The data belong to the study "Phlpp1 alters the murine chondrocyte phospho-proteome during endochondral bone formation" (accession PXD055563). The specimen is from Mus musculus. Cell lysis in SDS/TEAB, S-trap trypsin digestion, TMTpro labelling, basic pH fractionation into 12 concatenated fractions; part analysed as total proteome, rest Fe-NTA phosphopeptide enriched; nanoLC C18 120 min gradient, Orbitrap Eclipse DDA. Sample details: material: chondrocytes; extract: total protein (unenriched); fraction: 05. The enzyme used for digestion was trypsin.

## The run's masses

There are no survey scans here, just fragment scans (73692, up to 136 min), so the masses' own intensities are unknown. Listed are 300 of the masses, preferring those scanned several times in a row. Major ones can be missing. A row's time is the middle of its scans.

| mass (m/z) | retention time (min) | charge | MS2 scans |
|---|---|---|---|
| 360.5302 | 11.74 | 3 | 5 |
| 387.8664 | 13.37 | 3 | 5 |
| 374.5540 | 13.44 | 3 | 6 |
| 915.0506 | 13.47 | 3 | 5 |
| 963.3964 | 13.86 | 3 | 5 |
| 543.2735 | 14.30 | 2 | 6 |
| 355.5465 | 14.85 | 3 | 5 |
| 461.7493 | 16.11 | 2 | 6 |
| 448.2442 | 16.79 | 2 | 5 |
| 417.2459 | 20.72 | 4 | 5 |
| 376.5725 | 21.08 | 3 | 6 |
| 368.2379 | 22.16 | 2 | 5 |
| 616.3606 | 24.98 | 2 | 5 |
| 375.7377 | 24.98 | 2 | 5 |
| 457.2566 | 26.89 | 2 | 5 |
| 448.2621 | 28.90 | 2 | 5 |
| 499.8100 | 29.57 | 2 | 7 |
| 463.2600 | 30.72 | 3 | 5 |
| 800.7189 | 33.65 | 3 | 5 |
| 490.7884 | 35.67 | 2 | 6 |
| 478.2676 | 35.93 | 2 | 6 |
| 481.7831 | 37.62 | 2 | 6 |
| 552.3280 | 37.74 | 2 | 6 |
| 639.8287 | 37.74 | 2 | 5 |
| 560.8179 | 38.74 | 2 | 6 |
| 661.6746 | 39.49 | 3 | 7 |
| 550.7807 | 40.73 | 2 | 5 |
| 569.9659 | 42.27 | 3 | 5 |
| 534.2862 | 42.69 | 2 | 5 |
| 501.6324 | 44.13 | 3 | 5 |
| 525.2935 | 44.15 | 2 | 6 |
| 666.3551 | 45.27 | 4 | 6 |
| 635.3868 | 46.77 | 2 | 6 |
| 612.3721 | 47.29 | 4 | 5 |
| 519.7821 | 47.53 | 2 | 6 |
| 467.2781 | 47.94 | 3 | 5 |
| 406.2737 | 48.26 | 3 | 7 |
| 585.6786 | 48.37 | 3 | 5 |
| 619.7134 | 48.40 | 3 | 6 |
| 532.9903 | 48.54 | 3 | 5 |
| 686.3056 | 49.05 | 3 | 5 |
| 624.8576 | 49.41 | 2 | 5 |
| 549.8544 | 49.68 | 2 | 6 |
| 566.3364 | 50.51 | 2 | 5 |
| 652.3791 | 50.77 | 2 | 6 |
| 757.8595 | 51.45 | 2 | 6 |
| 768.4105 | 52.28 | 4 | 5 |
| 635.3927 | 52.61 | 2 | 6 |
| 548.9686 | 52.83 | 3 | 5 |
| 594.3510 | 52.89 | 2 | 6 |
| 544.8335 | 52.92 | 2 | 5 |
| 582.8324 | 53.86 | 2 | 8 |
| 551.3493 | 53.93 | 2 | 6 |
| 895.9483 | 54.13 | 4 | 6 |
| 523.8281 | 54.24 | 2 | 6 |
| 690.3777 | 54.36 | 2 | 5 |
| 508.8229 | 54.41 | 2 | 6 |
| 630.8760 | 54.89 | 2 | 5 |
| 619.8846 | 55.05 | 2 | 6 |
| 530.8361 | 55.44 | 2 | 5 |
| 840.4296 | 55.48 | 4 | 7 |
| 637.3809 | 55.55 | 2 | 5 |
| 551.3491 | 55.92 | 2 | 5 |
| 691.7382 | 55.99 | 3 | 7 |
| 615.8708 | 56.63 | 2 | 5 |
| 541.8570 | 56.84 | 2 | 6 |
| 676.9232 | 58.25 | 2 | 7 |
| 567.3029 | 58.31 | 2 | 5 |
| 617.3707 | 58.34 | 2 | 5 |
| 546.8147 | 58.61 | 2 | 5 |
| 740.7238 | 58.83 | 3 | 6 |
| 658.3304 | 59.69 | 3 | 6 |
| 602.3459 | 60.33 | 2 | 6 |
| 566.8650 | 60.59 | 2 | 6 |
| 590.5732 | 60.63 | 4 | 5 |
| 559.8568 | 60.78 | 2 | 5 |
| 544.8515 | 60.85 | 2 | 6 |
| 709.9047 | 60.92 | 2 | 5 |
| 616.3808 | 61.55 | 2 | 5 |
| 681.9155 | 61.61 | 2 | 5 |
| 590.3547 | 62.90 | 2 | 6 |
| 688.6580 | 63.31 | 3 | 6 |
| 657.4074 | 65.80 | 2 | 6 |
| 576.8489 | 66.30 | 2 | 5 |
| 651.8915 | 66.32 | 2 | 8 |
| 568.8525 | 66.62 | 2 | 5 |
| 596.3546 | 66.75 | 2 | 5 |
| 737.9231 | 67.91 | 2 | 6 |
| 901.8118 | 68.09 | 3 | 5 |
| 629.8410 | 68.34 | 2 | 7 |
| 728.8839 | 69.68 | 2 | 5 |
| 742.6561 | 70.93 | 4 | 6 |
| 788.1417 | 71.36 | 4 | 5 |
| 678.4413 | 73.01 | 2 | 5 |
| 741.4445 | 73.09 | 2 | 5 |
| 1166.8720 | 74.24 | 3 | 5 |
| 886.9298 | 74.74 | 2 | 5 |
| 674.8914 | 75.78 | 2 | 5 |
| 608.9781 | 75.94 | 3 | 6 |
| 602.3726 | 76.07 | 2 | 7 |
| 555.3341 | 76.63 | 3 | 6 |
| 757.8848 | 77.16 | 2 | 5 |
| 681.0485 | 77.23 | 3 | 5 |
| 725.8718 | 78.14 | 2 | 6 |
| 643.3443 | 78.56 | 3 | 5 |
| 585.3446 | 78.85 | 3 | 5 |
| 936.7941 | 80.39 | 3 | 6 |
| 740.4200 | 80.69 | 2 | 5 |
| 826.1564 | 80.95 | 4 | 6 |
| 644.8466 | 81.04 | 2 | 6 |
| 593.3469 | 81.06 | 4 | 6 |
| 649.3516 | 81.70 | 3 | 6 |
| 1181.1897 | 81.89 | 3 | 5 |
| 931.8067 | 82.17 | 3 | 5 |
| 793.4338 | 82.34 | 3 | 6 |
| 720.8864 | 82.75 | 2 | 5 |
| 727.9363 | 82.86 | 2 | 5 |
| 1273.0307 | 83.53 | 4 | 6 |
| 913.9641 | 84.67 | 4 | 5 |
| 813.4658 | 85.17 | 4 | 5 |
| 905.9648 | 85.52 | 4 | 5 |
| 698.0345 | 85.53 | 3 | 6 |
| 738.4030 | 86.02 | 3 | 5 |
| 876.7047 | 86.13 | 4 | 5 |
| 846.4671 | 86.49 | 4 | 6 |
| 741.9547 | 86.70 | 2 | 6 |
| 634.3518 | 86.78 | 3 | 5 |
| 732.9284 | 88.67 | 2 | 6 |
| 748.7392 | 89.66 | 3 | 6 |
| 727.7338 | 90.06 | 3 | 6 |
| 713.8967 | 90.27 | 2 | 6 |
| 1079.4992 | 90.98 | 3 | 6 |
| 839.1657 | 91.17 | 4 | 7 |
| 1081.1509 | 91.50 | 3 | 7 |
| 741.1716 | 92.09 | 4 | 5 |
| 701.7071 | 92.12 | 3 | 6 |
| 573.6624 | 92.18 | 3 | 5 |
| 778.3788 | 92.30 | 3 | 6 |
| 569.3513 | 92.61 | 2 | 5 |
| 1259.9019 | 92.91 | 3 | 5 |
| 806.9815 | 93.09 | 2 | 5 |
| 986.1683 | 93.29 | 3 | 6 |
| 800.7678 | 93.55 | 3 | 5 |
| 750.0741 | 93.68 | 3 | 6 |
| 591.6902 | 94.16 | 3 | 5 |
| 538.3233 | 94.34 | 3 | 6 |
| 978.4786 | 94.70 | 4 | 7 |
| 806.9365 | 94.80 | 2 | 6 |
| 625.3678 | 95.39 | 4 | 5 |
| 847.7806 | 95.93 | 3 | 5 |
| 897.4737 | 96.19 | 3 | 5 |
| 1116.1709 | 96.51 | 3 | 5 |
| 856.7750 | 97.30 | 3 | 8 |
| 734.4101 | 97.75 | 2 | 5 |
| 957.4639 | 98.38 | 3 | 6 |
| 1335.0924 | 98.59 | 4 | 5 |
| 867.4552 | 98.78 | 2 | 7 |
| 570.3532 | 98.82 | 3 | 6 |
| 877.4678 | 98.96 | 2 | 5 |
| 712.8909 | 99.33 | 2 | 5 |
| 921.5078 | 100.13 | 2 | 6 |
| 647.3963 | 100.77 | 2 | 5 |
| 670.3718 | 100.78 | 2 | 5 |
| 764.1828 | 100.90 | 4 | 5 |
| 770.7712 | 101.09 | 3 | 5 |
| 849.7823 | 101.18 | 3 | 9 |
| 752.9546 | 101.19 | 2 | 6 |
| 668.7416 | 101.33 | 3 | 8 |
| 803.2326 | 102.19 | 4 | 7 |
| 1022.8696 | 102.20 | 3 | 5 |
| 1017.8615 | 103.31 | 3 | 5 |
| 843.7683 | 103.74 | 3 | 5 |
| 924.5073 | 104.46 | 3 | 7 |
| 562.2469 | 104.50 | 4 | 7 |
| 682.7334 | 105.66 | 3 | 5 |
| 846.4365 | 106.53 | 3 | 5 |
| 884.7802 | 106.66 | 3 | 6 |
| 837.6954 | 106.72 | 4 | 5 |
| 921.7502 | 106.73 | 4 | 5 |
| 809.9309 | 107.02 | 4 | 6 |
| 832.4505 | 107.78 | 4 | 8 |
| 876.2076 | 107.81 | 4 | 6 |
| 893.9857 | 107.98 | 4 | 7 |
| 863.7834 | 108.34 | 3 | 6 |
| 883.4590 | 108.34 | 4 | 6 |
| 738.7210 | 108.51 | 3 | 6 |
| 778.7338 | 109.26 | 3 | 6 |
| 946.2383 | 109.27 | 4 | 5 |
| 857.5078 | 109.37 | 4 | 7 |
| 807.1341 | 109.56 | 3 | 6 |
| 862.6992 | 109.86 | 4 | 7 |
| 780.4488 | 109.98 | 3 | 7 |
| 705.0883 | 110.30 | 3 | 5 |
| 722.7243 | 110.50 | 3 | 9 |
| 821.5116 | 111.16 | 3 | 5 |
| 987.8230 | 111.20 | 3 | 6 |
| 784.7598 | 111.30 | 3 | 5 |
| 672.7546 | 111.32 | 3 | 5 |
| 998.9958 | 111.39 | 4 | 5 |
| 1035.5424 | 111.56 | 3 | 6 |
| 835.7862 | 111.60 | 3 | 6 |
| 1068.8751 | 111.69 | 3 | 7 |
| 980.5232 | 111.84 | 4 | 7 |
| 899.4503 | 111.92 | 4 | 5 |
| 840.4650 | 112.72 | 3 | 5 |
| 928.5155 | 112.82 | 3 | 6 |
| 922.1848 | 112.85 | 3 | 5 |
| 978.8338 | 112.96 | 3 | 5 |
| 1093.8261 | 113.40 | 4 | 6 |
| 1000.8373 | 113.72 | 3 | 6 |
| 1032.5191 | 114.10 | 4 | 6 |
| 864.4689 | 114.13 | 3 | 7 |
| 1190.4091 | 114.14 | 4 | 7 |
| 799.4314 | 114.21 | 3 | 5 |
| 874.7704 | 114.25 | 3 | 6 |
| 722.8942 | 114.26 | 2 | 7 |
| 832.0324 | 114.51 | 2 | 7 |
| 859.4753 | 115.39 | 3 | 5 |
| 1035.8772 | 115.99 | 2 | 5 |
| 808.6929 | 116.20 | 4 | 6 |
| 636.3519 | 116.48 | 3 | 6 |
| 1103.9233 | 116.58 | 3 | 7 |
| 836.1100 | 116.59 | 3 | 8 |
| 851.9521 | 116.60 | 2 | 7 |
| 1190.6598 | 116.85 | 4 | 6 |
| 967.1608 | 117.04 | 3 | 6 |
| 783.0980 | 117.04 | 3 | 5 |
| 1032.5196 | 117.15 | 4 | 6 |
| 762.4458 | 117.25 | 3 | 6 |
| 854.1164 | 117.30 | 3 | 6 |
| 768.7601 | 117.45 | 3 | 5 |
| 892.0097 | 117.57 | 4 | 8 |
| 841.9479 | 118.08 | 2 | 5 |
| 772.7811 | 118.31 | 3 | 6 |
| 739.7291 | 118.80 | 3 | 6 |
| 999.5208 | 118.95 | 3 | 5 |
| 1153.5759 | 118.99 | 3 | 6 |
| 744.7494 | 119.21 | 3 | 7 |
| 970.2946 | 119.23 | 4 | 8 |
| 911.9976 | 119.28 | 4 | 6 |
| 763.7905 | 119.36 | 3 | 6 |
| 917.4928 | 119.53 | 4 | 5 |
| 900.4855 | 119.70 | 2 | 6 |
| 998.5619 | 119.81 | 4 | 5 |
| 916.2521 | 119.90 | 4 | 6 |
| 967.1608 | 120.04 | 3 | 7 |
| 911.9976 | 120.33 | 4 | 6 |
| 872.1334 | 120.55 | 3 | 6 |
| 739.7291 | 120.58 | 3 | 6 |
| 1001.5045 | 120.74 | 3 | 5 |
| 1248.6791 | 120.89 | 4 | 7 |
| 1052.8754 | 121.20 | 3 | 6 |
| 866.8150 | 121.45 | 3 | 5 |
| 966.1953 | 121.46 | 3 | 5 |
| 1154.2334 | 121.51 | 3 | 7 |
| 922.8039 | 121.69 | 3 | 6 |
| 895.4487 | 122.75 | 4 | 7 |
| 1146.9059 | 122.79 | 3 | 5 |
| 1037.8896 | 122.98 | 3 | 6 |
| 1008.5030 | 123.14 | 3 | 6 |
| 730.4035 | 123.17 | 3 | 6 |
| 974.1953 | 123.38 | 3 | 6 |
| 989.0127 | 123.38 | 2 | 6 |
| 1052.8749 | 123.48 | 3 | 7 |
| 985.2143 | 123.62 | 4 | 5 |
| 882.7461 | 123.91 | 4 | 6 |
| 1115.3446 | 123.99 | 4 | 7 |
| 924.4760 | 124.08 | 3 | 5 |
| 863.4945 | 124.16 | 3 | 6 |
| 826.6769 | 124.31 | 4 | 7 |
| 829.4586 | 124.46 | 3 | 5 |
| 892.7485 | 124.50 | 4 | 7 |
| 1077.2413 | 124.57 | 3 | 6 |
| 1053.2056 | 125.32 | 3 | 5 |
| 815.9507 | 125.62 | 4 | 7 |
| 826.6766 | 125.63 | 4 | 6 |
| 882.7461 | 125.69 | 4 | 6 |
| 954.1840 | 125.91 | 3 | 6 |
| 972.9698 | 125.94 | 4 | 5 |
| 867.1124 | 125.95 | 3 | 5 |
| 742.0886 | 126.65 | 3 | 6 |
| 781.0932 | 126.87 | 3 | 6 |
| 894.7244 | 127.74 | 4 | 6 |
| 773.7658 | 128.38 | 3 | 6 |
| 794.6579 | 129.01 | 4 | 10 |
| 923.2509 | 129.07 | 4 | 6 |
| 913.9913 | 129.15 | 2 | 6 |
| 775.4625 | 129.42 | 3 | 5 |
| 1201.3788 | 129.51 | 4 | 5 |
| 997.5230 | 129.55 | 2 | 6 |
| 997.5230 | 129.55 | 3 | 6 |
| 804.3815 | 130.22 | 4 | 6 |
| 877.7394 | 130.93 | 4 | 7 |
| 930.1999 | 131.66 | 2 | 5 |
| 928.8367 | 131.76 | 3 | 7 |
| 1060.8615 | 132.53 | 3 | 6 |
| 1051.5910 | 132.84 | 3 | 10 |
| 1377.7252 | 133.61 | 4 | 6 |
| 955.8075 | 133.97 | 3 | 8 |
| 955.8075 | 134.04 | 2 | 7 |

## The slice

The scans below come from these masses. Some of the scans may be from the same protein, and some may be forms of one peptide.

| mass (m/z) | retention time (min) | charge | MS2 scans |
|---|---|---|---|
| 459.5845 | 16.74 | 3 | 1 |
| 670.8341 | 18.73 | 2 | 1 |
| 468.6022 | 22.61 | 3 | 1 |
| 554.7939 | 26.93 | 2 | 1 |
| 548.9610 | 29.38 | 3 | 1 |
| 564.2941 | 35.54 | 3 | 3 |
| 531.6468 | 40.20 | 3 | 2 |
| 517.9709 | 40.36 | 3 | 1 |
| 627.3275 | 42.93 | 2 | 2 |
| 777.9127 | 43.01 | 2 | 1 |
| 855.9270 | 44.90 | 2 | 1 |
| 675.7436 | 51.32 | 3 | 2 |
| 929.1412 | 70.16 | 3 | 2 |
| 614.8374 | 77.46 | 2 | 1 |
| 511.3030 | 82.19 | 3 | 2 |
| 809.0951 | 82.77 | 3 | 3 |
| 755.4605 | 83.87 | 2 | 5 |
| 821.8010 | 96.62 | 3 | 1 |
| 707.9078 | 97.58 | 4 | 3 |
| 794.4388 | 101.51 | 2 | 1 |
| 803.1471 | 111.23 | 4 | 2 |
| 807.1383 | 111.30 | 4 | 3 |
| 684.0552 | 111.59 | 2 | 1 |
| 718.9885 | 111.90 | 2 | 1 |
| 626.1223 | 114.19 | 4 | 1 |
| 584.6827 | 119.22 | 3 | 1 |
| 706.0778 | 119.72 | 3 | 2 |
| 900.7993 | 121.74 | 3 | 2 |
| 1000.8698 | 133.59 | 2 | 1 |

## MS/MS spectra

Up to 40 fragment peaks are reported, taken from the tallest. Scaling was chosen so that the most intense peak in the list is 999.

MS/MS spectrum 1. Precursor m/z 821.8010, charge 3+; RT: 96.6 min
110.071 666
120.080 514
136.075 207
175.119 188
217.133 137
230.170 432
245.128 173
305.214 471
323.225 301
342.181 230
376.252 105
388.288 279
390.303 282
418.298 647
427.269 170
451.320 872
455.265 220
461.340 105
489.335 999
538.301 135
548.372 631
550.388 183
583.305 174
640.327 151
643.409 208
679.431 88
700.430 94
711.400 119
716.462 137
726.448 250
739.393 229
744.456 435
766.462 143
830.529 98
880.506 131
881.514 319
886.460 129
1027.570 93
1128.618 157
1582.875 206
Candidates, best first:
#1 [TMTpro]-LAPGTHPPFITFNSEVK[TMTpro] | 99%
Source protein: Chloride intracellular channel protein 4 (Clic4, Q9QYB1)
Fragment ions:
- immonium H, 110.071
- immonium F, 120.080
- internal PF-CO, 217.133
- internal PF, 245.128
- cleaved tag, 305.214
- internal PPF, 342.181
- a1, 390.303
- b1, 418.298
- y1, 451.320
- internal PPFI, 455.265
- a2, 461.340
- b2, 489.335
- y2, 550.388
- b4, 643.409
- y3, 679.431
- a5, 716.462
- b5-H2O, 726.448
- b5, 744.456
- y4, 766.462
- y5, 880.506
- b6, 881.514
- y6, 1027.570
- y7, 1128.618
- y11, 1582.875

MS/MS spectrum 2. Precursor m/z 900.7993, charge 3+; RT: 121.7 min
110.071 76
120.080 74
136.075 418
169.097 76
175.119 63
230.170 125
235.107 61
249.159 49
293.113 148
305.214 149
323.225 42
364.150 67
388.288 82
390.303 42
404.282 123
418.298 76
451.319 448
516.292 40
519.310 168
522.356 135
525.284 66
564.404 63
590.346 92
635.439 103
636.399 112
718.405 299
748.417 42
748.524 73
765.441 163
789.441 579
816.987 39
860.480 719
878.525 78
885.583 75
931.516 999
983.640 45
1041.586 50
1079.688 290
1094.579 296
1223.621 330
Candidates, best first:
#1 [TMTpro]-VN[Deamidated]AQAAAYEYMAAYIENAK[TMTpro] | 99%
Source protein: COP9 signalosome complex subunit 5 (Cops5, O35864)
Fragment ions:
- immonium Y, 136.075
- internal AY, 235.107
- internal YE, 293.113
- cleaved tag, 305.214
- internal AYE, 364.150
- b1, 404.282
- y1, 451.319
- b2, 519.310
- y2, 522.356
- b3, 590.346
- y3, 636.399
- b4, 718.405
- y4-NH3, 748.417
- y4, 765.441
- b5, 789.441
- b6, 860.480
- y5, 878.525
- b7, 931.516
- y6, 1041.586
- b8, 1094.579
- b9, 1223.621

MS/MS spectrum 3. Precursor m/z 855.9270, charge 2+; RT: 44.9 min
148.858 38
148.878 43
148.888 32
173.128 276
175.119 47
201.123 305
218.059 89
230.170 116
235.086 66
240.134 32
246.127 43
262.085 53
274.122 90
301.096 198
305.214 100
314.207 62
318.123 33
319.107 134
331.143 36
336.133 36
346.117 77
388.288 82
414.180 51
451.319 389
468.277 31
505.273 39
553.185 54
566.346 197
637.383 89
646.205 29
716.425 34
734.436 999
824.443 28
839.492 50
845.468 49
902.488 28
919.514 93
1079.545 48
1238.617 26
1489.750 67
Candidates, best first:
#1 TVLC[Carbamidomethyl]GTC[Carbamidomethyl]GQPADK[TMTpro] | 99%
Source protein: Prelamin-A/C (Lmna, P48678)
Fragment ions:
- a2, 173.128
- b2, 201.123
- internal C[Carbamidomethyl]G, 218.059
- internal LC[Carbamidomethyl]-CO, 246.127
- internal TC[Carbamidomethyl], 262.085
- internal LC[Carbamidomethyl], 274.122
- internal C[Carbamidomethyl]GT-H2O, 301.096
- cleaved tag, 305.214
- b3, 314.207
- internal C[Carbamidomethyl]GT, 319.107
- internal LC[Carbamidomethyl]G, 331.143
- internal C[Carbamidomethyl]GQ, 346.117
- y1, 451.319
- y2, 566.346
- y3, 637.383
- y4-H2O, 716.425
- y4, 734.436
- y5-NH3, 845.468
- y6-NH3, 902.488
- y6, 919.514
- y7, 1079.545

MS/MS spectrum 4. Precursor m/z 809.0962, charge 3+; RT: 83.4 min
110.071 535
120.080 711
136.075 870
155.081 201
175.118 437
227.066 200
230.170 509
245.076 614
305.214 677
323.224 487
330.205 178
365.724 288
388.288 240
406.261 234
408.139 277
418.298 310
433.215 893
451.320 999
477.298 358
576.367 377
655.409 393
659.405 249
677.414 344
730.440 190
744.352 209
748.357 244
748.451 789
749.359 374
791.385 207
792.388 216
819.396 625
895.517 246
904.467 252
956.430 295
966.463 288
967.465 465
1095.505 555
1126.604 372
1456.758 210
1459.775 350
Candidates, best first:
#1 [TMTpro]-TAVTAFSSTEPGTSEGFK[TMTpro] | 99%
Source protein: a variant or close relative of Protein PRRC2B (Prrc2b, Q7TPM1)
Fragment ions:
- immonium F, 120.080
- cleaved tag, 305.214
- b1, 406.261
- y1, 451.320
- b2, 477.298
- b3, 576.367
- y3, 655.409
- b4-H2O, 659.405
- b4, 677.414
- b5-H2O, 730.440
- b5, 748.451
- b6, 895.517
- y8, 1126.604

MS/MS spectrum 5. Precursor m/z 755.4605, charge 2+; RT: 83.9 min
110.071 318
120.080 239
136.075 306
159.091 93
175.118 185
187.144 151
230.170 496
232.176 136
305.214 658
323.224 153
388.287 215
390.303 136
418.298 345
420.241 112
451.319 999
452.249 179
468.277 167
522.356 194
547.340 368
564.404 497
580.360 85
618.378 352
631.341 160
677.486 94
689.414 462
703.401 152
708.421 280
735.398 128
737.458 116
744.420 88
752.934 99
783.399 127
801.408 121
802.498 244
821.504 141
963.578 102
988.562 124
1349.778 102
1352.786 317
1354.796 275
Candidates, best first:
#1 [TMTpro]-LEAALGEAK[TMTpro] | 99%
Source protein: Prelamin-A/C (Lmna, P48678)
Fragment ions:
- cleaved tag, 305.214
- a1, 390.303
- b1, 418.298
- y1, 451.319
- y2, 522.356
- b2, 547.340
- b3, 618.378
- b4, 689.414
- y4, 708.421
- b5, 802.498
- y5, 821.504
- y7, 963.578
- b7, 988.562

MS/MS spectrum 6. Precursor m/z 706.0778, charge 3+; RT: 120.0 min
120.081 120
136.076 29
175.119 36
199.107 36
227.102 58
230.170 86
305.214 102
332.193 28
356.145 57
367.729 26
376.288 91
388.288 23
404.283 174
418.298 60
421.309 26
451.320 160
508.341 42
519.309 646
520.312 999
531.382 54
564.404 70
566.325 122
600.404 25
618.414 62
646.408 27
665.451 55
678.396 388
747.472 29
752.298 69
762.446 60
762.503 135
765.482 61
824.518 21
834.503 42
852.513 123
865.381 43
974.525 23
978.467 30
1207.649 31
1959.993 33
Candidates, best first:
#1 [TMTpro]-LLSFSPEEFPTLK[TMTpro] | 99%
Source protein: Protein PRRC2B (Prrc2b, Q7TPM1)
Fragment ions:
- immonium F, 120.081
- cleaved tag, 305.214
- internal PEE, 356.145
- b1, 418.298
- y1, 451.320
- b2, 531.382
- y2, 564.404
- b3-H2O, 600.404
- b3, 618.414
- y3, 665.451
- b4-H2O, 747.472
- y4, 762.503
- b4, 765.482
- a5, 824.518
- b5-H2O, 834.503
- b5, 852.513
- b8, 1207.649
Likely also present: [TMTpro]-FNPVETFLLGSC[Carbamidomethyl]ASDR/3 at m/z 706.36, with y1 175.119, b2 566.325, y7 752.298, b4 762.446, y8 865.381, y9 978.467

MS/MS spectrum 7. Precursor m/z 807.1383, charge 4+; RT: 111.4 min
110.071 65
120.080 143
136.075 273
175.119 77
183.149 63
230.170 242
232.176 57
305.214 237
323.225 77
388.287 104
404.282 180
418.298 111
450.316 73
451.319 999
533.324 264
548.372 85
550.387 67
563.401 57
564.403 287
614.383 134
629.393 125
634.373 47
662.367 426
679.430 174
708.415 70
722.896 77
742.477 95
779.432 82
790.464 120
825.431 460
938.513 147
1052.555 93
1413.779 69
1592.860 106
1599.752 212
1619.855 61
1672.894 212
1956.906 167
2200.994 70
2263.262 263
Candidates, best first:
#1 [TMTpro]-LDEYLNSPLPDEIDENSMEDIK[TMTpro] and a calcium ion in place of two protons (+37.947 Da), position not fixed by the fragments | 90%
Source protein: Chloride intracellular channel protein 4 (Clic4, Q9QYB1)
Fragment ions:
- immonium Y, 136.075
- cleaved tag, 305.214
- b1, 418.298
- y1, 451.319
- b2, 533.324
- y2, 564.403
- a3, 634.373
- b3, 662.367
- y3, 679.430
- y4-H2O, 790.464
- b4, 825.431
- b5, 938.513
- b6, 1052.555
- b11, 1599.752
- b14, 1956.906

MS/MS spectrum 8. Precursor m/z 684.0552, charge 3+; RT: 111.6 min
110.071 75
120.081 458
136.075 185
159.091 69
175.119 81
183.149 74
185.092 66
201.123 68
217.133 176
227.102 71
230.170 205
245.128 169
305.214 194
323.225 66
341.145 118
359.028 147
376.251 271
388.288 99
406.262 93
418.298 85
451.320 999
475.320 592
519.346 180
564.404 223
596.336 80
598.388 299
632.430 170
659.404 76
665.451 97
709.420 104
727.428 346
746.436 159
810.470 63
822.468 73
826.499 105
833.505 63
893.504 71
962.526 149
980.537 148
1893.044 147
Candidates, best first:
#1 [TMTpro]-AVPSSFSPFVEFK[TMTpro] | 99%
Source protein: Nuclear factor related to kappa-B-binding protein (Nfrkb, Q6PIJ4)
Fragment ions:
- immonium F, 120.081
- internal PS, 185.092
- internal PF-CO, 217.133
- internal PF, 245.128
- cleaved tag, 305.214
- b1, 376.251
- y1, 451.320
- b2, 475.320
- y2, 598.388
- b4, 659.404
- y3-H2O, 709.420
- y3, 727.428
- b5, 746.436
- y4, 826.499
- b6, 893.504
- b7-H2O, 962.526
- b7, 980.537

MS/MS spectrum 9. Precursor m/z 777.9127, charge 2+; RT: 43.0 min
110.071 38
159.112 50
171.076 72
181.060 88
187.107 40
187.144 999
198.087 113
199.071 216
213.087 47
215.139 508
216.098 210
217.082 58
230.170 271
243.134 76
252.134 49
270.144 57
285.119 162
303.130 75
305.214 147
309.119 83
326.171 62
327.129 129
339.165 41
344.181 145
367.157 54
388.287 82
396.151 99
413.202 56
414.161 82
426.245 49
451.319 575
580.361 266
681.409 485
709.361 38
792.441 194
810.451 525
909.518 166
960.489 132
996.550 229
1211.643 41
Candidates, best first:
#1 TLESQSVETEK[TMTpro] | 99%
Source protein: Notchless protein homolog 1 (Nle1, Q8VEJ4)
Fragment ions:
- internal SV-CO, 159.112
- internal SV, 187.107
- a2, 187.144
- internal SQ-H2O, 198.087
- internal ES-H2O, 199.071
- b2, 215.139
- internal SQ, 216.098
- internal ES, 217.082
- internal LE, 243.134
- internal SQS-H2O, 285.119
- internal SQS, 303.130
- cleaved tag, 305.214
- b3-H2O, 326.171
- b3, 344.181
- b4-H2O, 413.202
- y1, 451.319
- y2, 580.361
- y3, 681.409
- y4-H2O, 792.441
- y4, 810.451
- y5, 909.518
- y6, 996.550
- y8, 1211.643

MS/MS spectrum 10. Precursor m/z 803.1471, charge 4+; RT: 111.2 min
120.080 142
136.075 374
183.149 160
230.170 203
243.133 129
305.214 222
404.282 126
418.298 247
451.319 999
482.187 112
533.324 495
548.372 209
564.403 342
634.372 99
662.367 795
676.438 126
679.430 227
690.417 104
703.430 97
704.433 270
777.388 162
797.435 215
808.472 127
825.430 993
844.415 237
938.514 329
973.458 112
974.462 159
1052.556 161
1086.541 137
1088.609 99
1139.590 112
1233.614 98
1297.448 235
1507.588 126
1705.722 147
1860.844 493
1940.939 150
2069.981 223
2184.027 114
Compared with scan 7, the neutral mass is about 15.96 Da lighter. Shared peaks include scan 7's b2, b3, b4, b5, b6, y1, y2 and y3. Shifted by that mass: scan 7's b14 to 1940.939.
Candidates, best first:
#1 [TMTpro]-LDEYLNSPLPDEIDENSMEDIK[TMTpro] plus a sodium ion in place of a proton (+21.982 Da), site not determined | 90%
Source protein: Chloride intracellular channel protein 4 (Clic4, Q9QYB1)
Fragment ions:
- immonium Y, 136.075
- cleaved tag, 305.214
- b1, 418.298
- y1, 451.319
- b2, 533.324
- y2, 564.403
- a3, 634.372
- b3, 662.367
- y3, 679.430
- a4, 797.435
- y4, 808.472
- b4, 825.430
- b5, 938.514
- b6, 1052.556
- b7, 1139.590
- y13, 1860.844
- b14, 1940.939
- b15, 2069.981
- b16, 2184.027

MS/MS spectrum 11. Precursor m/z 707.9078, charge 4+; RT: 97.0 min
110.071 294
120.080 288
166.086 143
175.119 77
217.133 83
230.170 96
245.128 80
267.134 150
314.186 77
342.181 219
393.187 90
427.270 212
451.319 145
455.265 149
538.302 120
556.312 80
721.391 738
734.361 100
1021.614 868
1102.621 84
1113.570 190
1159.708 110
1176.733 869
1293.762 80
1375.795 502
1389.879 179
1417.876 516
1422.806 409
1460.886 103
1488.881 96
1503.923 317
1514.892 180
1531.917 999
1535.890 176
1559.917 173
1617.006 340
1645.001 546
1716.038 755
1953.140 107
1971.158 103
Candidates, best first:
#1 [TMTpro]-RK[TMTpro]PADLQNLAPGTHPPFITF | 90%
Source protein: Chloride intracellular channel protein 4 (Clic4, Q9QYB1)
Fragment ions:
- immonium H, 110.071
- immonium F, 120.080
- y1, 166.086
- internal PF-CO, 217.133
- internal PF, 245.128
- y2, 267.134
- internal PPF, 342.181
- internal PGTH, 393.187
- internal PPFI, 455.265
- internal PPFIT, 556.312
- y6, 721.391
- y10, 1113.570
- b5-NH3, 1159.708
- b5, 1176.733
- a7, 1389.879
- b7, 1417.876
- a8, 1503.923
- b8-NH3, 1514.892
- b8, 1531.917
- a9, 1617.006
- b9, 1645.001
- b10, 1716.038
- b13-H2O, 1953.140
- b13, 1971.158

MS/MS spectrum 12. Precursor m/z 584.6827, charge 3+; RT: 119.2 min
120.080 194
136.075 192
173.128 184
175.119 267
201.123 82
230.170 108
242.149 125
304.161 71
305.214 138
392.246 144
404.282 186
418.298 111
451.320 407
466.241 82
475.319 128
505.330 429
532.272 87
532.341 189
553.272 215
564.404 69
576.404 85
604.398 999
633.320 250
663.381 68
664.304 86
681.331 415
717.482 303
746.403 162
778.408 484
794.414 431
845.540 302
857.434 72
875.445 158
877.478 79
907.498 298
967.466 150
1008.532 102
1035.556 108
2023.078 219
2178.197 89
Candidates, best first:
#1 [TMTpro]-SLVLQLIQSYQR | 99%
Source protein: Sentrin-specific protease 3 (Senp3, Q9EP97)
Fragment ions:
- immonium Y, 136.075
- y1, 175.119
- internal LQ, 242.149
- cleaved tag, 305.214
- b1, 392.246
- y3, 466.241
- b2, 505.330
- y4, 553.272
- a3, 576.404
- b3, 604.398
- y5-NH3, 664.304
- y5, 681.331
- b4, 717.482
- y6, 794.414
- b5, 845.540
- y7, 907.498
- y8, 1035.556

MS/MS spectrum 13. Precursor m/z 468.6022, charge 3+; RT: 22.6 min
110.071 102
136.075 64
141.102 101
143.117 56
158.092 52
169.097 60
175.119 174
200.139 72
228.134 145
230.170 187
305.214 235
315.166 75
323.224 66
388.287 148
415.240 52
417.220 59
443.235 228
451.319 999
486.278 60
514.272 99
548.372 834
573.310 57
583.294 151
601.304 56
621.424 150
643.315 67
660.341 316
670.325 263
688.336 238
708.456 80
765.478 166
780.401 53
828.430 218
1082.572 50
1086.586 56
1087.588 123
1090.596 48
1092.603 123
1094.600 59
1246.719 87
Candidates, best first:
#1 RGASAASSPAPK[TMTpro] | 99%
Source protein: H1.10 linker histone (H1f10, A0A991ENW0)
Fragment ions:
- internal PA-CO, 141.102
- internal PA, 169.097
- cleaved tag, 305.214
- a5, 415.240
- b5, 443.235
- y1, 451.319
- a6, 486.278
- b6, 514.272
- y2, 548.372
- a7, 573.310
- b7-H2O, 583.294
- b7, 601.304
- a8, 660.341
- b8-H2O, 670.325
- b8, 688.336

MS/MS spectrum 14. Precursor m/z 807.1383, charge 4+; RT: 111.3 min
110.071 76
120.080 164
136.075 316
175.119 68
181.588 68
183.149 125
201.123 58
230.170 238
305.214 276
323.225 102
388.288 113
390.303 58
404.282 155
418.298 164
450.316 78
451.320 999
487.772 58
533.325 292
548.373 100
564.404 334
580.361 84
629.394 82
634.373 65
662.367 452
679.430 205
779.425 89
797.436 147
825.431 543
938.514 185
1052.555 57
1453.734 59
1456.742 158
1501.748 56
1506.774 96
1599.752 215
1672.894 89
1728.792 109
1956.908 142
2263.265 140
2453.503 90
The same precursor as scan 7 and at about the same time. Shared peaks include that scan's b4, b5, b6, b11, b14, y1, y2 and y3.
Candidates, best first:
#1 [TMTpro]-LDEYLNSPLPDEIDENSMEDIK[TMTpro], carrying a calcium ion in place of two protons (+37.947 Da) at an undetermined site | 90%
Source protein: Chloride intracellular channel protein 4 (Clic4, Q9QYB1)
Fragment ions:
- immonium Y, 136.075
- cleaved tag, 305.214
- a1, 390.303
- b1, 418.298
- y1, 451.320
- b2, 533.325
- y2, 564.404
- a3, 634.373
- b3, 662.367
- y3, 679.430
- a4, 797.436
- b4, 825.431
- b5, 938.514
- b6, 1052.555
- b11, 1599.752
- b12, 1728.792
- b14, 1956.908

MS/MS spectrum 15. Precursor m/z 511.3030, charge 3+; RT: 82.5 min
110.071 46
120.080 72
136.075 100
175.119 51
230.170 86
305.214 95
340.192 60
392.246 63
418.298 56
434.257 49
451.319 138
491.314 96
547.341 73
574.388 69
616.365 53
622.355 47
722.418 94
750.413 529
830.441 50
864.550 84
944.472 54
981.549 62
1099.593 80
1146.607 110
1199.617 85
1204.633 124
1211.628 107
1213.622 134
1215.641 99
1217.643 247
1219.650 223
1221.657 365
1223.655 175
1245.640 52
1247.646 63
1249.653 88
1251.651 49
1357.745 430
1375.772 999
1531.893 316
Candidates, best first: no reliable match

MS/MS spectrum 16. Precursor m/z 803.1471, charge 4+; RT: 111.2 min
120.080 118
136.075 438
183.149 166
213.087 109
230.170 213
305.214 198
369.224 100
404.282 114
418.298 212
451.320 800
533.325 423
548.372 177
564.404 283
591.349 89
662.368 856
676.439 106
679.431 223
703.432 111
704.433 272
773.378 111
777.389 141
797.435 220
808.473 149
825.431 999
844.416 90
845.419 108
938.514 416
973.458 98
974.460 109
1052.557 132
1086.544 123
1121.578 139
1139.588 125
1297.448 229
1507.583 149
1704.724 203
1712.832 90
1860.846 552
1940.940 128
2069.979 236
The same precursor as scan 10 and at about the same time. Recurring here: scan 10's b7, b14, b15, y1, y2, y3, y4 and y13.
Candidates, best first:
#1 [TMTpro]-LDEYLNSPLPDEIDENSMEDIK[TMTpro] plus a sodium ion in place of a proton (+21.982 Da), site not determined | 90%
Source protein: Chloride intracellular channel protein 4 (Clic4, Q9QYB1)
Fragment ions:
- immonium Y, 136.075
- internal PD, 213.087
- cleaved tag, 305.214
- b1, 418.298
- y1, 451.320
- b2, 533.325
- y2, 564.404
- b3, 662.368
- y3, 679.431
- a4, 797.435
- y4, 808.473
- b4, 825.431
- b5, 938.514
- b6, 1052.557
- b7-H2O, 1121.578
- b7, 1139.588
- b12, 1712.832
- y13, 1860.846
- b14, 1940.940
- b15, 2069.979

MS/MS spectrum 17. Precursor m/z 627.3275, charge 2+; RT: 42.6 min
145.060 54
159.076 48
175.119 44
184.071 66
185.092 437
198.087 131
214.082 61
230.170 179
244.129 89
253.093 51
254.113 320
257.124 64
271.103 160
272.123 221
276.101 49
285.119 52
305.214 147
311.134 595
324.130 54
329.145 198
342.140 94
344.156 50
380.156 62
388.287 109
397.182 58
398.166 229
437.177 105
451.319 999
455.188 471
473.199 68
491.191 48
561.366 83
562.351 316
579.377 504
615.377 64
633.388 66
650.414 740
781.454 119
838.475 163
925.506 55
Candidates, best first:
#1 [Acetyl]-AASGSGMAQK[TMTpro] | 99%
Source protein: COP9 signalosome complex subunit 5 (Cops5, O35864)
Fragment ions:
- internal SG, 145.060
- internal AS, 159.076
- b2, 185.092
- a3, 244.129
- b3-H2O, 254.113
- b3, 272.123
- internal SGM, 276.101
- cleaved tag, 305.214
- b4-H2O, 311.134
- b4, 329.145
- b5-H2O, 398.166
- y1, 451.319
- b6-H2O, 455.188
- b6, 473.199
- y2-H2O, 561.366
- y2-NH3, 562.351
- y2, 579.377
- y3-NH3, 633.388
- y3, 650.414
- y4, 781.454
- y5, 838.475
- y6, 925.506

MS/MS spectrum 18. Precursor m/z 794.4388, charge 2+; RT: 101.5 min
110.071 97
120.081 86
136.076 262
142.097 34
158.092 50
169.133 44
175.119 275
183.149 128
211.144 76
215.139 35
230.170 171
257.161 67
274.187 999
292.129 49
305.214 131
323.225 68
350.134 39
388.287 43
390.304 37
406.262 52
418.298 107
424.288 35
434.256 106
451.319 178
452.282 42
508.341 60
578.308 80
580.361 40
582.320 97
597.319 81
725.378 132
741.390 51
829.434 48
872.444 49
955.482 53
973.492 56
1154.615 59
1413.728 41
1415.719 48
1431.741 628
Candidates, best first:
#1 [TMTpro]-EYQFTILDVR | 99%
Source protein: Holocytochrome c-type synthase (Hccs, P53702)
Fragment ions:
- immonium F, 120.081
- immonium Y, 136.076
- y1-NH3, 158.092
- y1, 175.119
- internal TI, 215.139
- y2-NH3, 257.161
- y2, 274.187
- internal YQ, 292.129
- cleaved tag, 305.214
- a1, 406.262
- b1, 434.256
- b2, 597.319
- b3, 725.378
- b4, 872.444
- b5-H2O, 955.482
- b5, 973.492
- y9, 1154.615

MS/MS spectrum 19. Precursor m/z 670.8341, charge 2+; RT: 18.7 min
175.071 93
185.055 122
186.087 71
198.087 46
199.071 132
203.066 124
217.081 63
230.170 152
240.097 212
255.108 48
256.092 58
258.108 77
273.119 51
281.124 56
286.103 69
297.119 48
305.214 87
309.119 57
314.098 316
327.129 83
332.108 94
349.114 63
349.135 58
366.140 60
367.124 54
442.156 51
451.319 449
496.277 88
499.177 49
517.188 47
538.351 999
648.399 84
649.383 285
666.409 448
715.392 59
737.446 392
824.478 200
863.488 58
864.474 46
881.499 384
Candidates, best first:
#1 DSEQGSAQSK[TMTpro] | 99%
Source protein: Protein PRRC2B (Prrc2b, Q7TPM1)
Fragment ions:
- a2, 175.071
- b2-H2O, 185.055
- internal QG, 186.087
- internal SE-H2O, 199.071
- b2, 203.066
- internal SE, 217.081
- internal EQ-H2O, 240.097
- internal QGS-H2O, 255.108
- internal EQ, 258.108
- internal QGS, 273.119
- cleaved tag, 305.214
- b3-H2O, 314.098
- b3, 332.108
- b4-H2O, 442.156
- y1, 451.319
- y7-H2O++, 496.277
- b5-H2O, 499.177
- b5, 517.188
- y2, 538.351
- y3-H2O, 648.399
- y3-NH3, 649.383
- y3, 666.409
- y4, 737.446
- y5, 824.478
- y6-H2O, 863.488
- y6-NH3, 864.474
- y6, 881.499

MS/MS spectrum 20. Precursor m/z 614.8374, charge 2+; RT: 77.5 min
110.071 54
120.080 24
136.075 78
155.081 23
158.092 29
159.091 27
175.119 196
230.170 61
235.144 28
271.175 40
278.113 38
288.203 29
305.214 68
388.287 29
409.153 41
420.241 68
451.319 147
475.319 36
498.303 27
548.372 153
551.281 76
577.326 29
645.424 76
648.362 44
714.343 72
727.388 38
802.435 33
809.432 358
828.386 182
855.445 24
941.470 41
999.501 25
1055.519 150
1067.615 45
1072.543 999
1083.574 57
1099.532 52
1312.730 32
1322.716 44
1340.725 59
Candidates, best first:
#1 [TMTpro]-DMYNIIR | 99%
Source protein: Holocytochrome c-type synthase (Hccs, P53702)
Fragment ions:
- immonium Y, 136.075
- y1-NH3, 158.092
- y1, 175.119
- y2-NH3, 271.175
- y2, 288.203
- cleaved tag, 305.214
- internal MYN, 409.153
- b1, 420.241
- y4-NH3, 498.303
- b2, 551.281
- b3, 714.343
- y6, 809.432
- b4, 828.386
- b5, 941.470

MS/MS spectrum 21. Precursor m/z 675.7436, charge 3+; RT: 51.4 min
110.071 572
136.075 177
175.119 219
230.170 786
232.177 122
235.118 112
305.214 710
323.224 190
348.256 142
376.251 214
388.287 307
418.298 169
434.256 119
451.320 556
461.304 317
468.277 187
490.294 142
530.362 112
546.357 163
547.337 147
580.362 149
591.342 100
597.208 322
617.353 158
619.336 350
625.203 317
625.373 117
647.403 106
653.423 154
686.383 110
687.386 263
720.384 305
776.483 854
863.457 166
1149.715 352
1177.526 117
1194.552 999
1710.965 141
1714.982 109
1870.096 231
Candidates, best first:
#1 [TMTpro]-ANETPK[TMTpro]PVEK[TMTpro] | 99%
Source protein: Protein PRRC2B (Prrc2b, Q7TPM1)
Fragment ions:
- cleaved tag, 305.214
- a1, 348.256
- b1, 376.251
- y1, 451.320
- b2, 490.294
- y2, 580.362
- a3, 591.342
- b3, 619.336
- b6++, 625.373
- y6++, 653.423
- b4, 720.384
- y4, 776.483

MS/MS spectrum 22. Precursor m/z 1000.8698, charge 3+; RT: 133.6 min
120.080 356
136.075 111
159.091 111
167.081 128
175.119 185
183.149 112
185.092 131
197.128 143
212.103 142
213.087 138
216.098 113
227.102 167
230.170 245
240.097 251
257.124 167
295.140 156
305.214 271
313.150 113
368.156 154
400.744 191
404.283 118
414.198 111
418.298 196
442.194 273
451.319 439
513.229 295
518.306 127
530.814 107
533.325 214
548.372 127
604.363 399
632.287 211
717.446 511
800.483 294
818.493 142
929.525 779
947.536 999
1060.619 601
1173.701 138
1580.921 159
Candidates, best first:
#1 [TMTpro]-LDALTELLGTALQQQQLPEPSQEAT via the M+2 peak | 90%
Source protein: Intermediate conductance calcium-activated potassium channel protein 4 (Kcnn4, O89109)
Fragment ions:
- internal PS-H2O, 167.081
- internal PS, 185.092
- internal SQ, 216.098
- internal PE, 227.102
- internal QQ, 257.124
- internal PSQ-H2O, 295.140
- cleaved tag, 305.214
- internal PSQ, 313.150
- b1, 418.298
- internal EPSQ, 442.194
- internal PSQEA, 513.229
- b2, 533.325
- b3, 604.363
- y6, 632.287
- b4, 717.446
- b5-H2O, 800.483
- b5, 818.493
- b6-H2O, 929.525
- b6, 947.536
- b7, 1060.619
- b8, 1173.701

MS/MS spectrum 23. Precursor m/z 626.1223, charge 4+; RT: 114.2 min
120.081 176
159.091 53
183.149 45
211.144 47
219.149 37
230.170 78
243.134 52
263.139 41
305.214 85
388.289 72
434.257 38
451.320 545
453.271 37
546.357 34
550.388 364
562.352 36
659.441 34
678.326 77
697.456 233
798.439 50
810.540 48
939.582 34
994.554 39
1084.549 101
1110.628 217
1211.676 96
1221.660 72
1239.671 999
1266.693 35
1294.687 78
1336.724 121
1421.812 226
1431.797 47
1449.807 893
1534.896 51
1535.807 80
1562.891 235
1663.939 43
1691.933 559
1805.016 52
Candidates, best first:
#1 [TMTpro]-EEDK[TMTpro]EPLIELFVK[TMTpro] | 99%
Source protein: Chloride intracellular channel protein 4 (Clic4, Q9QYB1)
Fragment ions:
- immonium F, 120.081
- internal PL-CO, 183.149
- internal PL, 211.144
- internal IE, 243.134
- cleaved tag, 305.214
- b1, 434.257
- y1, 451.320
- internal EPLI, 453.271
- y2, 550.388
- internal K[TMTpro]E, 562.352
- b3, 678.326
- y3, 697.456
- y4, 810.540
- y5, 939.582
- b4, 1110.628
- a5, 1211.676
- b5-H2O, 1221.660
- b5, 1239.671
- b6, 1336.724
- a7, 1421.812
- b7-H2O, 1431.797
- b7, 1449.807
- a8, 1534.896
- b8, 1562.891
- a9, 1663.939
- b9, 1691.933
- b10, 1805.016

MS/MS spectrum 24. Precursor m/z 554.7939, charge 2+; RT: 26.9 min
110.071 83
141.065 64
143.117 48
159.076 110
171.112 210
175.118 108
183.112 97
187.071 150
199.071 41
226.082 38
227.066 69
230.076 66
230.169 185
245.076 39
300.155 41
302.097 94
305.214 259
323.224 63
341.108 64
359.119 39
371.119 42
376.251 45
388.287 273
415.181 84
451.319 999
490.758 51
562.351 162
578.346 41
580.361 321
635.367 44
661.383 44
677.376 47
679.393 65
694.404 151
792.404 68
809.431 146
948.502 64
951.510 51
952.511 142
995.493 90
Candidates, best first:
#1 IGEDNEK[TMTpro] | 99%
Source protein: Phosphatidylcholine:ceramide cholinephosphotransferase 2 (Sgms2, Q9D4B1)
Fragment ions:
- a2, 143.117
- internal GE-CO, 159.076
- b2, 171.112
- internal GE, 187.071
- internal ED-H2O, 227.066
- internal DN, 230.076
- internal ED, 245.076
- b3, 300.155
- internal GED, 302.097
- cleaved tag, 305.214
- internal EDN-H2O, 341.108
- internal EDN, 359.119
- b4, 415.181
- y1, 451.319
- y2-H2O, 562.351
- y2, 580.361
- y3-NH3, 677.376
- y3, 694.404
- y4-NH3, 792.404
- y4, 809.431
- y6, 995.493

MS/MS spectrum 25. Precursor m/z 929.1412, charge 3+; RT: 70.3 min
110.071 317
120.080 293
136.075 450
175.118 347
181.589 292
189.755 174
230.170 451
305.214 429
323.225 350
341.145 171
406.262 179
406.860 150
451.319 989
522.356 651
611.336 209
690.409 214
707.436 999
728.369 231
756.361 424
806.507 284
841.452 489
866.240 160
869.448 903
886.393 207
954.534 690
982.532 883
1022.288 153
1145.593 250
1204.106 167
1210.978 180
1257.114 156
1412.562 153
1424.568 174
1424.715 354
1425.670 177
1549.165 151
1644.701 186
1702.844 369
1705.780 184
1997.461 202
Candidates, best first: none found

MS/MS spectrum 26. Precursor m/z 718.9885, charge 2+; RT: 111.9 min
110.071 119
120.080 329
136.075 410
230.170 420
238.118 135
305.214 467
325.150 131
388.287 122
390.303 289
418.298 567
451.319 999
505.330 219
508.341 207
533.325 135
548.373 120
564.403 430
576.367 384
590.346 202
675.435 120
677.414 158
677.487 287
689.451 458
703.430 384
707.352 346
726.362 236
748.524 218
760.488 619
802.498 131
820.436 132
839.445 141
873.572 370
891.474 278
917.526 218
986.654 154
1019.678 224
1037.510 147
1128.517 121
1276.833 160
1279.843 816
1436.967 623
Candidates, best first:
#1 [TMTpro]-ISALALLK[TMTpro] | 99%
Source protein: COP9 signalosome complex subunit 5 (Cops5, O35864)
Fragment ions:
- cleaved tag, 305.214
- a1, 390.303
- b1, 418.298
- y1, 451.319
- b2, 505.330
- a3, 548.373
- y2, 564.403
- b3, 576.367
- y3, 677.487
- b4, 689.451
- y4, 748.524
- b5, 760.488
- b6, 873.572
- b7, 986.654
- y7, 1019.678
- precursor, 1436.967

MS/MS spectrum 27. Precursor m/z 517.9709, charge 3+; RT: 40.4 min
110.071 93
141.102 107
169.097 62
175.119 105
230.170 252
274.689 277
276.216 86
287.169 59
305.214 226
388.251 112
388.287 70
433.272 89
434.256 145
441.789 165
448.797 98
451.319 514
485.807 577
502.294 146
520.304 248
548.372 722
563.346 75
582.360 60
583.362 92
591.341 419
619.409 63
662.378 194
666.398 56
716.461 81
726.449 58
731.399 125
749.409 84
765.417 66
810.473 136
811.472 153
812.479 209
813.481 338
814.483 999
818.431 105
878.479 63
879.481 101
Against scan 13, the neutral mass is about 148.11 Da heavier. Recurring here: that scan's y1 and y2. Moved by the same mass: that scan's b5 to 591.341 (b4 here), b6 to 662.378 (b5 here), b7 to 749.409 (b6 here).
Candidates, best first:
#1 [TMTpro]-GASAASSPAPK[TMTpro] | 99%
Source protein: H1.10 linker histone (H1f10, A0A991ENW0)
Fragment ions:
- internal PA-CO, 141.102
- internal PA, 169.097
- y2++, 274.689
- cleaved tag, 305.214
- b2, 433.272
- y1, 451.319
- b3-H2O, 502.294
- b3, 520.304
- y2, 548.372
- a4, 563.346
- b4, 591.341
- y3, 619.409
- b5, 662.378
- y4, 716.461
- b6-H2O, 731.399
- b6, 749.409
- b7-H2O, 818.431

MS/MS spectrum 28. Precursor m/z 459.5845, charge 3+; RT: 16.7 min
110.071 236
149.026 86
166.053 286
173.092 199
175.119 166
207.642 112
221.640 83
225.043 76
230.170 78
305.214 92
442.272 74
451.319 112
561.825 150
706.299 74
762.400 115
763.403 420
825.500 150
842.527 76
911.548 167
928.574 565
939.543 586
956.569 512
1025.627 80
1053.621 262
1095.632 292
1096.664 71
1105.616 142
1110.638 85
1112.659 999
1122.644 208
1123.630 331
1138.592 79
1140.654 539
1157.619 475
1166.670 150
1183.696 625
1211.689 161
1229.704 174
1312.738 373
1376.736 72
Candidates, best first:
#1 [TMTpro]-RRPQNPSAM[Oxidation] | 98%
Source protein: Isoform 4 of Signal peptide peptidase (Hm13, Q9D8V0-4)
Fragment ions:
- y1, 166.053
- y2-CH4SO, 173.092
- cleaved tag, 305.214
- b7-H2O++, 561.825
- b4-NH3, 825.500
- b4, 842.527
- a5, 928.574
- b5-NH3, 939.543
- b5, 956.569
- a6, 1025.627
- b6, 1053.621
- a7, 1112.659
- b7-H2O, 1122.644
- b7-NH3, 1123.630
- b7, 1140.654
- a8, 1183.696
- b8, 1211.689
- precursor, 1376.736

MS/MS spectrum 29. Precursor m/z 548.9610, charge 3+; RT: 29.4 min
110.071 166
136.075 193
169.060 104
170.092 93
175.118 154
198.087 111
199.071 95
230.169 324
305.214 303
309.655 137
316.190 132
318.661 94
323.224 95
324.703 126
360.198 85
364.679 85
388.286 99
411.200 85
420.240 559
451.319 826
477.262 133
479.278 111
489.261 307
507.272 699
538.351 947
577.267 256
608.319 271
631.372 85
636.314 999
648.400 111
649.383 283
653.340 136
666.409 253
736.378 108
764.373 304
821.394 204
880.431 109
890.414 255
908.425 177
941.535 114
Relative to scan 19, this peptide measures about 304.21 Da heavier. The peaks in common include that scan's y1, y2 and y3. Shifted by that mass: that scan's b2 to 507.272, b3 to 636.314, b5 to 821.394.
Candidates, best first:
#1 [TMTpro]-DSEQGSAQSK[TMTpro] | 99%
Source protein: Protein PRRC2B (Prrc2b, Q7TPM1)
Fragment ions:
- cleaved tag, 305.214
- y3-H2O++, 324.703
- b1, 420.240
- y1, 451.319
- a2, 479.278
- b2-H2O, 489.261
- b2, 507.272
- y2, 538.351
- a3, 608.319
- b3, 636.314
- y3-H2O, 648.400
- y3-NH3, 649.383
- y3, 666.409
- a4, 736.378
- b4, 764.373
- b5, 821.394
- a6, 880.431
- b6-H2O, 890.414
- b6, 908.425

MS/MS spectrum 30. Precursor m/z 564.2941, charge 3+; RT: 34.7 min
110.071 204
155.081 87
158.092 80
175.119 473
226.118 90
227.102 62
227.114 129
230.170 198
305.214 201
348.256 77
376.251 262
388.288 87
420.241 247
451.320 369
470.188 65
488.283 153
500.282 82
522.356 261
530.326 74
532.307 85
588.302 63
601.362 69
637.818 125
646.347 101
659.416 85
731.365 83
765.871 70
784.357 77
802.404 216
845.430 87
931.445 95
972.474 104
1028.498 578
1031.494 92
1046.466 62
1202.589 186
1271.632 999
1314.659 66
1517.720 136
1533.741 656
Candidates, best first:
#1 [TMTpro]-N[Deamidated]SRPEANEALER | 99%
Source protein: Chloride intracellular channel protein 4 (Clic4, Q9QYB1)
Fragment ions:
- y1-NH3, 158.092
- y1, 175.119
- internal PE, 227.102
- cleaved tag, 305.214
- b1, 420.241
- y4, 488.283
- b9++, 637.818
- b3-NH3, 646.347
- y6, 731.365
- y7, 802.404
- y8, 931.445
- y9, 1028.498
- y11, 1271.632

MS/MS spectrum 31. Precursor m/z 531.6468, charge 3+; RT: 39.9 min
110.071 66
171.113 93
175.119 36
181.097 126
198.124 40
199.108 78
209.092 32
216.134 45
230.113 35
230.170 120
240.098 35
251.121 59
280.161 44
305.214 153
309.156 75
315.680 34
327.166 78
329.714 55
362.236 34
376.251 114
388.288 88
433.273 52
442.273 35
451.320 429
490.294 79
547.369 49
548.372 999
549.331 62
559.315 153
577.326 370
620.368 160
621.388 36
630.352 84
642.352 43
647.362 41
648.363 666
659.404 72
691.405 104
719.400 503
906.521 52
Candidates, best first:
#1 [TMTpro]-AGGSAAPTQPK[TMTpro] | 99%
Source protein: H1.10 linker histone (H1f10, A0A991ENW0)
Fragment ions:
- internal PT-CO, 171.113
- internal PT-H2O, 181.097
- internal PT, 199.108
- internal TQ, 230.113
- cleaved tag, 305.214
- internal PTQ-H2O, 309.156
- internal PTQ, 327.166
- b1, 376.251
- b2, 433.273
- y1, 451.320
- b3, 490.294
- y2, 548.372
- a4, 549.331
- b4-H2O, 559.315
- b4, 577.326
- a5, 620.368
- b5-H2O, 630.352
- b5, 648.363
- y3-NH3, 659.404
- a6, 691.405
- b6, 719.400

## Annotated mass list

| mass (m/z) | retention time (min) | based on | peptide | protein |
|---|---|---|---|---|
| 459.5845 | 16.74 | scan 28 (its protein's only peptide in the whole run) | [TMTpro]-RRPQNPSAM[Oxidation] | Hm13 (rests on one peptide) |
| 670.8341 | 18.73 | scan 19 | DSEQGSAQSK[TMTpro] | Prrc2b |
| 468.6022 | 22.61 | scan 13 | RGASAASSPAPK[TMTpro] | H1f10 |
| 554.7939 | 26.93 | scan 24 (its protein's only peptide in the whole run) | IGEDNEK[TMTpro] | Sgms2 (rests on one peptide) |
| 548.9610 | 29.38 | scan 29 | [TMTpro]-DSEQGSAQSK[TMTpro] | Prrc2b |
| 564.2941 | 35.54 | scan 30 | [TMTpro]-N[Deamidated]SRPEANEALER | Clic4 |
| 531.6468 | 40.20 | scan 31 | [TMTpro]-AGGSAAPTQPK[TMTpro] | H1f10 |
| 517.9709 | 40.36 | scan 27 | [TMTpro]-GASAASSPAPK[TMTpro] | H1f10 |
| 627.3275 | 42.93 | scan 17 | [Acetyl]-AASGSGMAQK[TMTpro] | Cops5 |
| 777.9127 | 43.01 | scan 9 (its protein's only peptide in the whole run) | TLESQSVETEK[TMTpro] | Nle1 (rests on one peptide) |
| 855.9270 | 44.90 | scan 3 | TVLC[Carbamidomethyl]GTC[Carbamidomethyl]GQPADK[TMTpro] | Lmna |
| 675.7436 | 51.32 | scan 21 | [TMTpro]-ANETPK[TMTpro]PVEK[TMTpro] | Prrc2b |
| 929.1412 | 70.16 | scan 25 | not assigned | - |
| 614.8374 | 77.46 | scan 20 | [TMTpro]-DMYNIIR | Hccs |
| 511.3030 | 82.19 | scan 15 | not assigned | - |
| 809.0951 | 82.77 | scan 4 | [TMTpro]-TAVTAFSSTEPGTSEGFK[TMTpro] | a variant or close relative of Prrc2b |
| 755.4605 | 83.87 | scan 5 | [TMTpro]-LEAALGEAK[TMTpro] | Lmna |
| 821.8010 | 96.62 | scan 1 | [TMTpro]-LAPGTHPPFITFNSEVK[TMTpro] | Clic4 |
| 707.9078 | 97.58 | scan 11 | [TMTpro]-RK[TMTpro]PADLQNLAPGTHPPFITF | Clic4 |
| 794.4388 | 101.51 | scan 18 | [TMTpro]-EYQFTILDVR | Hccs |
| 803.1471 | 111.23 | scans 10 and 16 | [TMTpro]-LDEYLNSPLPDEIDENSMEDIK[TMTpro], carrying a sodium ion in place of a proton (+21.982 Da) at an undetermined site | Clic4 |
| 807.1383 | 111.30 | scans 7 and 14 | [TMTpro]-LDEYLNSPLPDEIDENSMEDIK[TMTpro] and a calcium ion in place of two protons (+37.947 Da), position not fixed by the fragments | Clic4 |
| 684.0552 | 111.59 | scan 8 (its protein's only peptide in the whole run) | [TMTpro]-AVPSSFSPFVEFK[TMTpro] | Nfrkb (rests on one peptide) |
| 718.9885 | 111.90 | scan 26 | [TMTpro]-ISALALLK[TMTpro] | Cops5 |
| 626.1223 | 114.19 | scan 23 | [TMTpro]-EEDK[TMTpro]EPLIELFVK[TMTpro] | Clic4 |
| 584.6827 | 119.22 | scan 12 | [TMTpro]-SLVLQLIQSYQR | Senp3 |
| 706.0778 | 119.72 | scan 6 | [TMTpro]-LLSFSPEEFPTLK[TMTpro] | Prrc2b |
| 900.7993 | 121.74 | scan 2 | [TMTpro]-VN[Deamidated]AQAAAYEYMAAYIENAK[TMTpro] | Cops5 |
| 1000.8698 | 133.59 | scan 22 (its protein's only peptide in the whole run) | [TMTpro]-LDALTELLGTALQQQQLPEPSQEAT via the M+2 peak | Kcnn4 (rests on one peptide) |

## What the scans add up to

- Scans 1, 7, 10, 11, 14, 16, 23 and 30: 5 peptides of Chloride intracellular channel protein 4 (Clic4, Q9QYB1). These scans cover residues 12-24, 61-85, 131-142 and 151-172 of its 253 residues.
- Scans 2, 17 and 26: 3 peptides of COP9 signalosome complex subunit 5 (Cops5, O35864). These scans cover residues 2-11, 57-64 and 107-125 of its 334 residues.
- Scans 3 and 5: 2 peptides of Prelamin-A/C (Lmna, P48678). These scans cover residues 172-180 and 587-599 of its 665 residues.
- Scans 4, 6, 19, 21 and 29: 4 peptides of Protein PRRC2B (Prrc2b, Q7TPM1) or of its close relatives.
- Scans 13, 27 and 31: 3 peptides of H1.10 linker histone (H1f10, A0A991ENW0). These scans cover residues 75-85 and 178-189 of its 239 residues.
- Scans 18 and 20: 2 peptides of Holocytochrome c-type synthase (Hccs, P53702). These scans cover residues 150-156 and 241-250 of its 272 residues.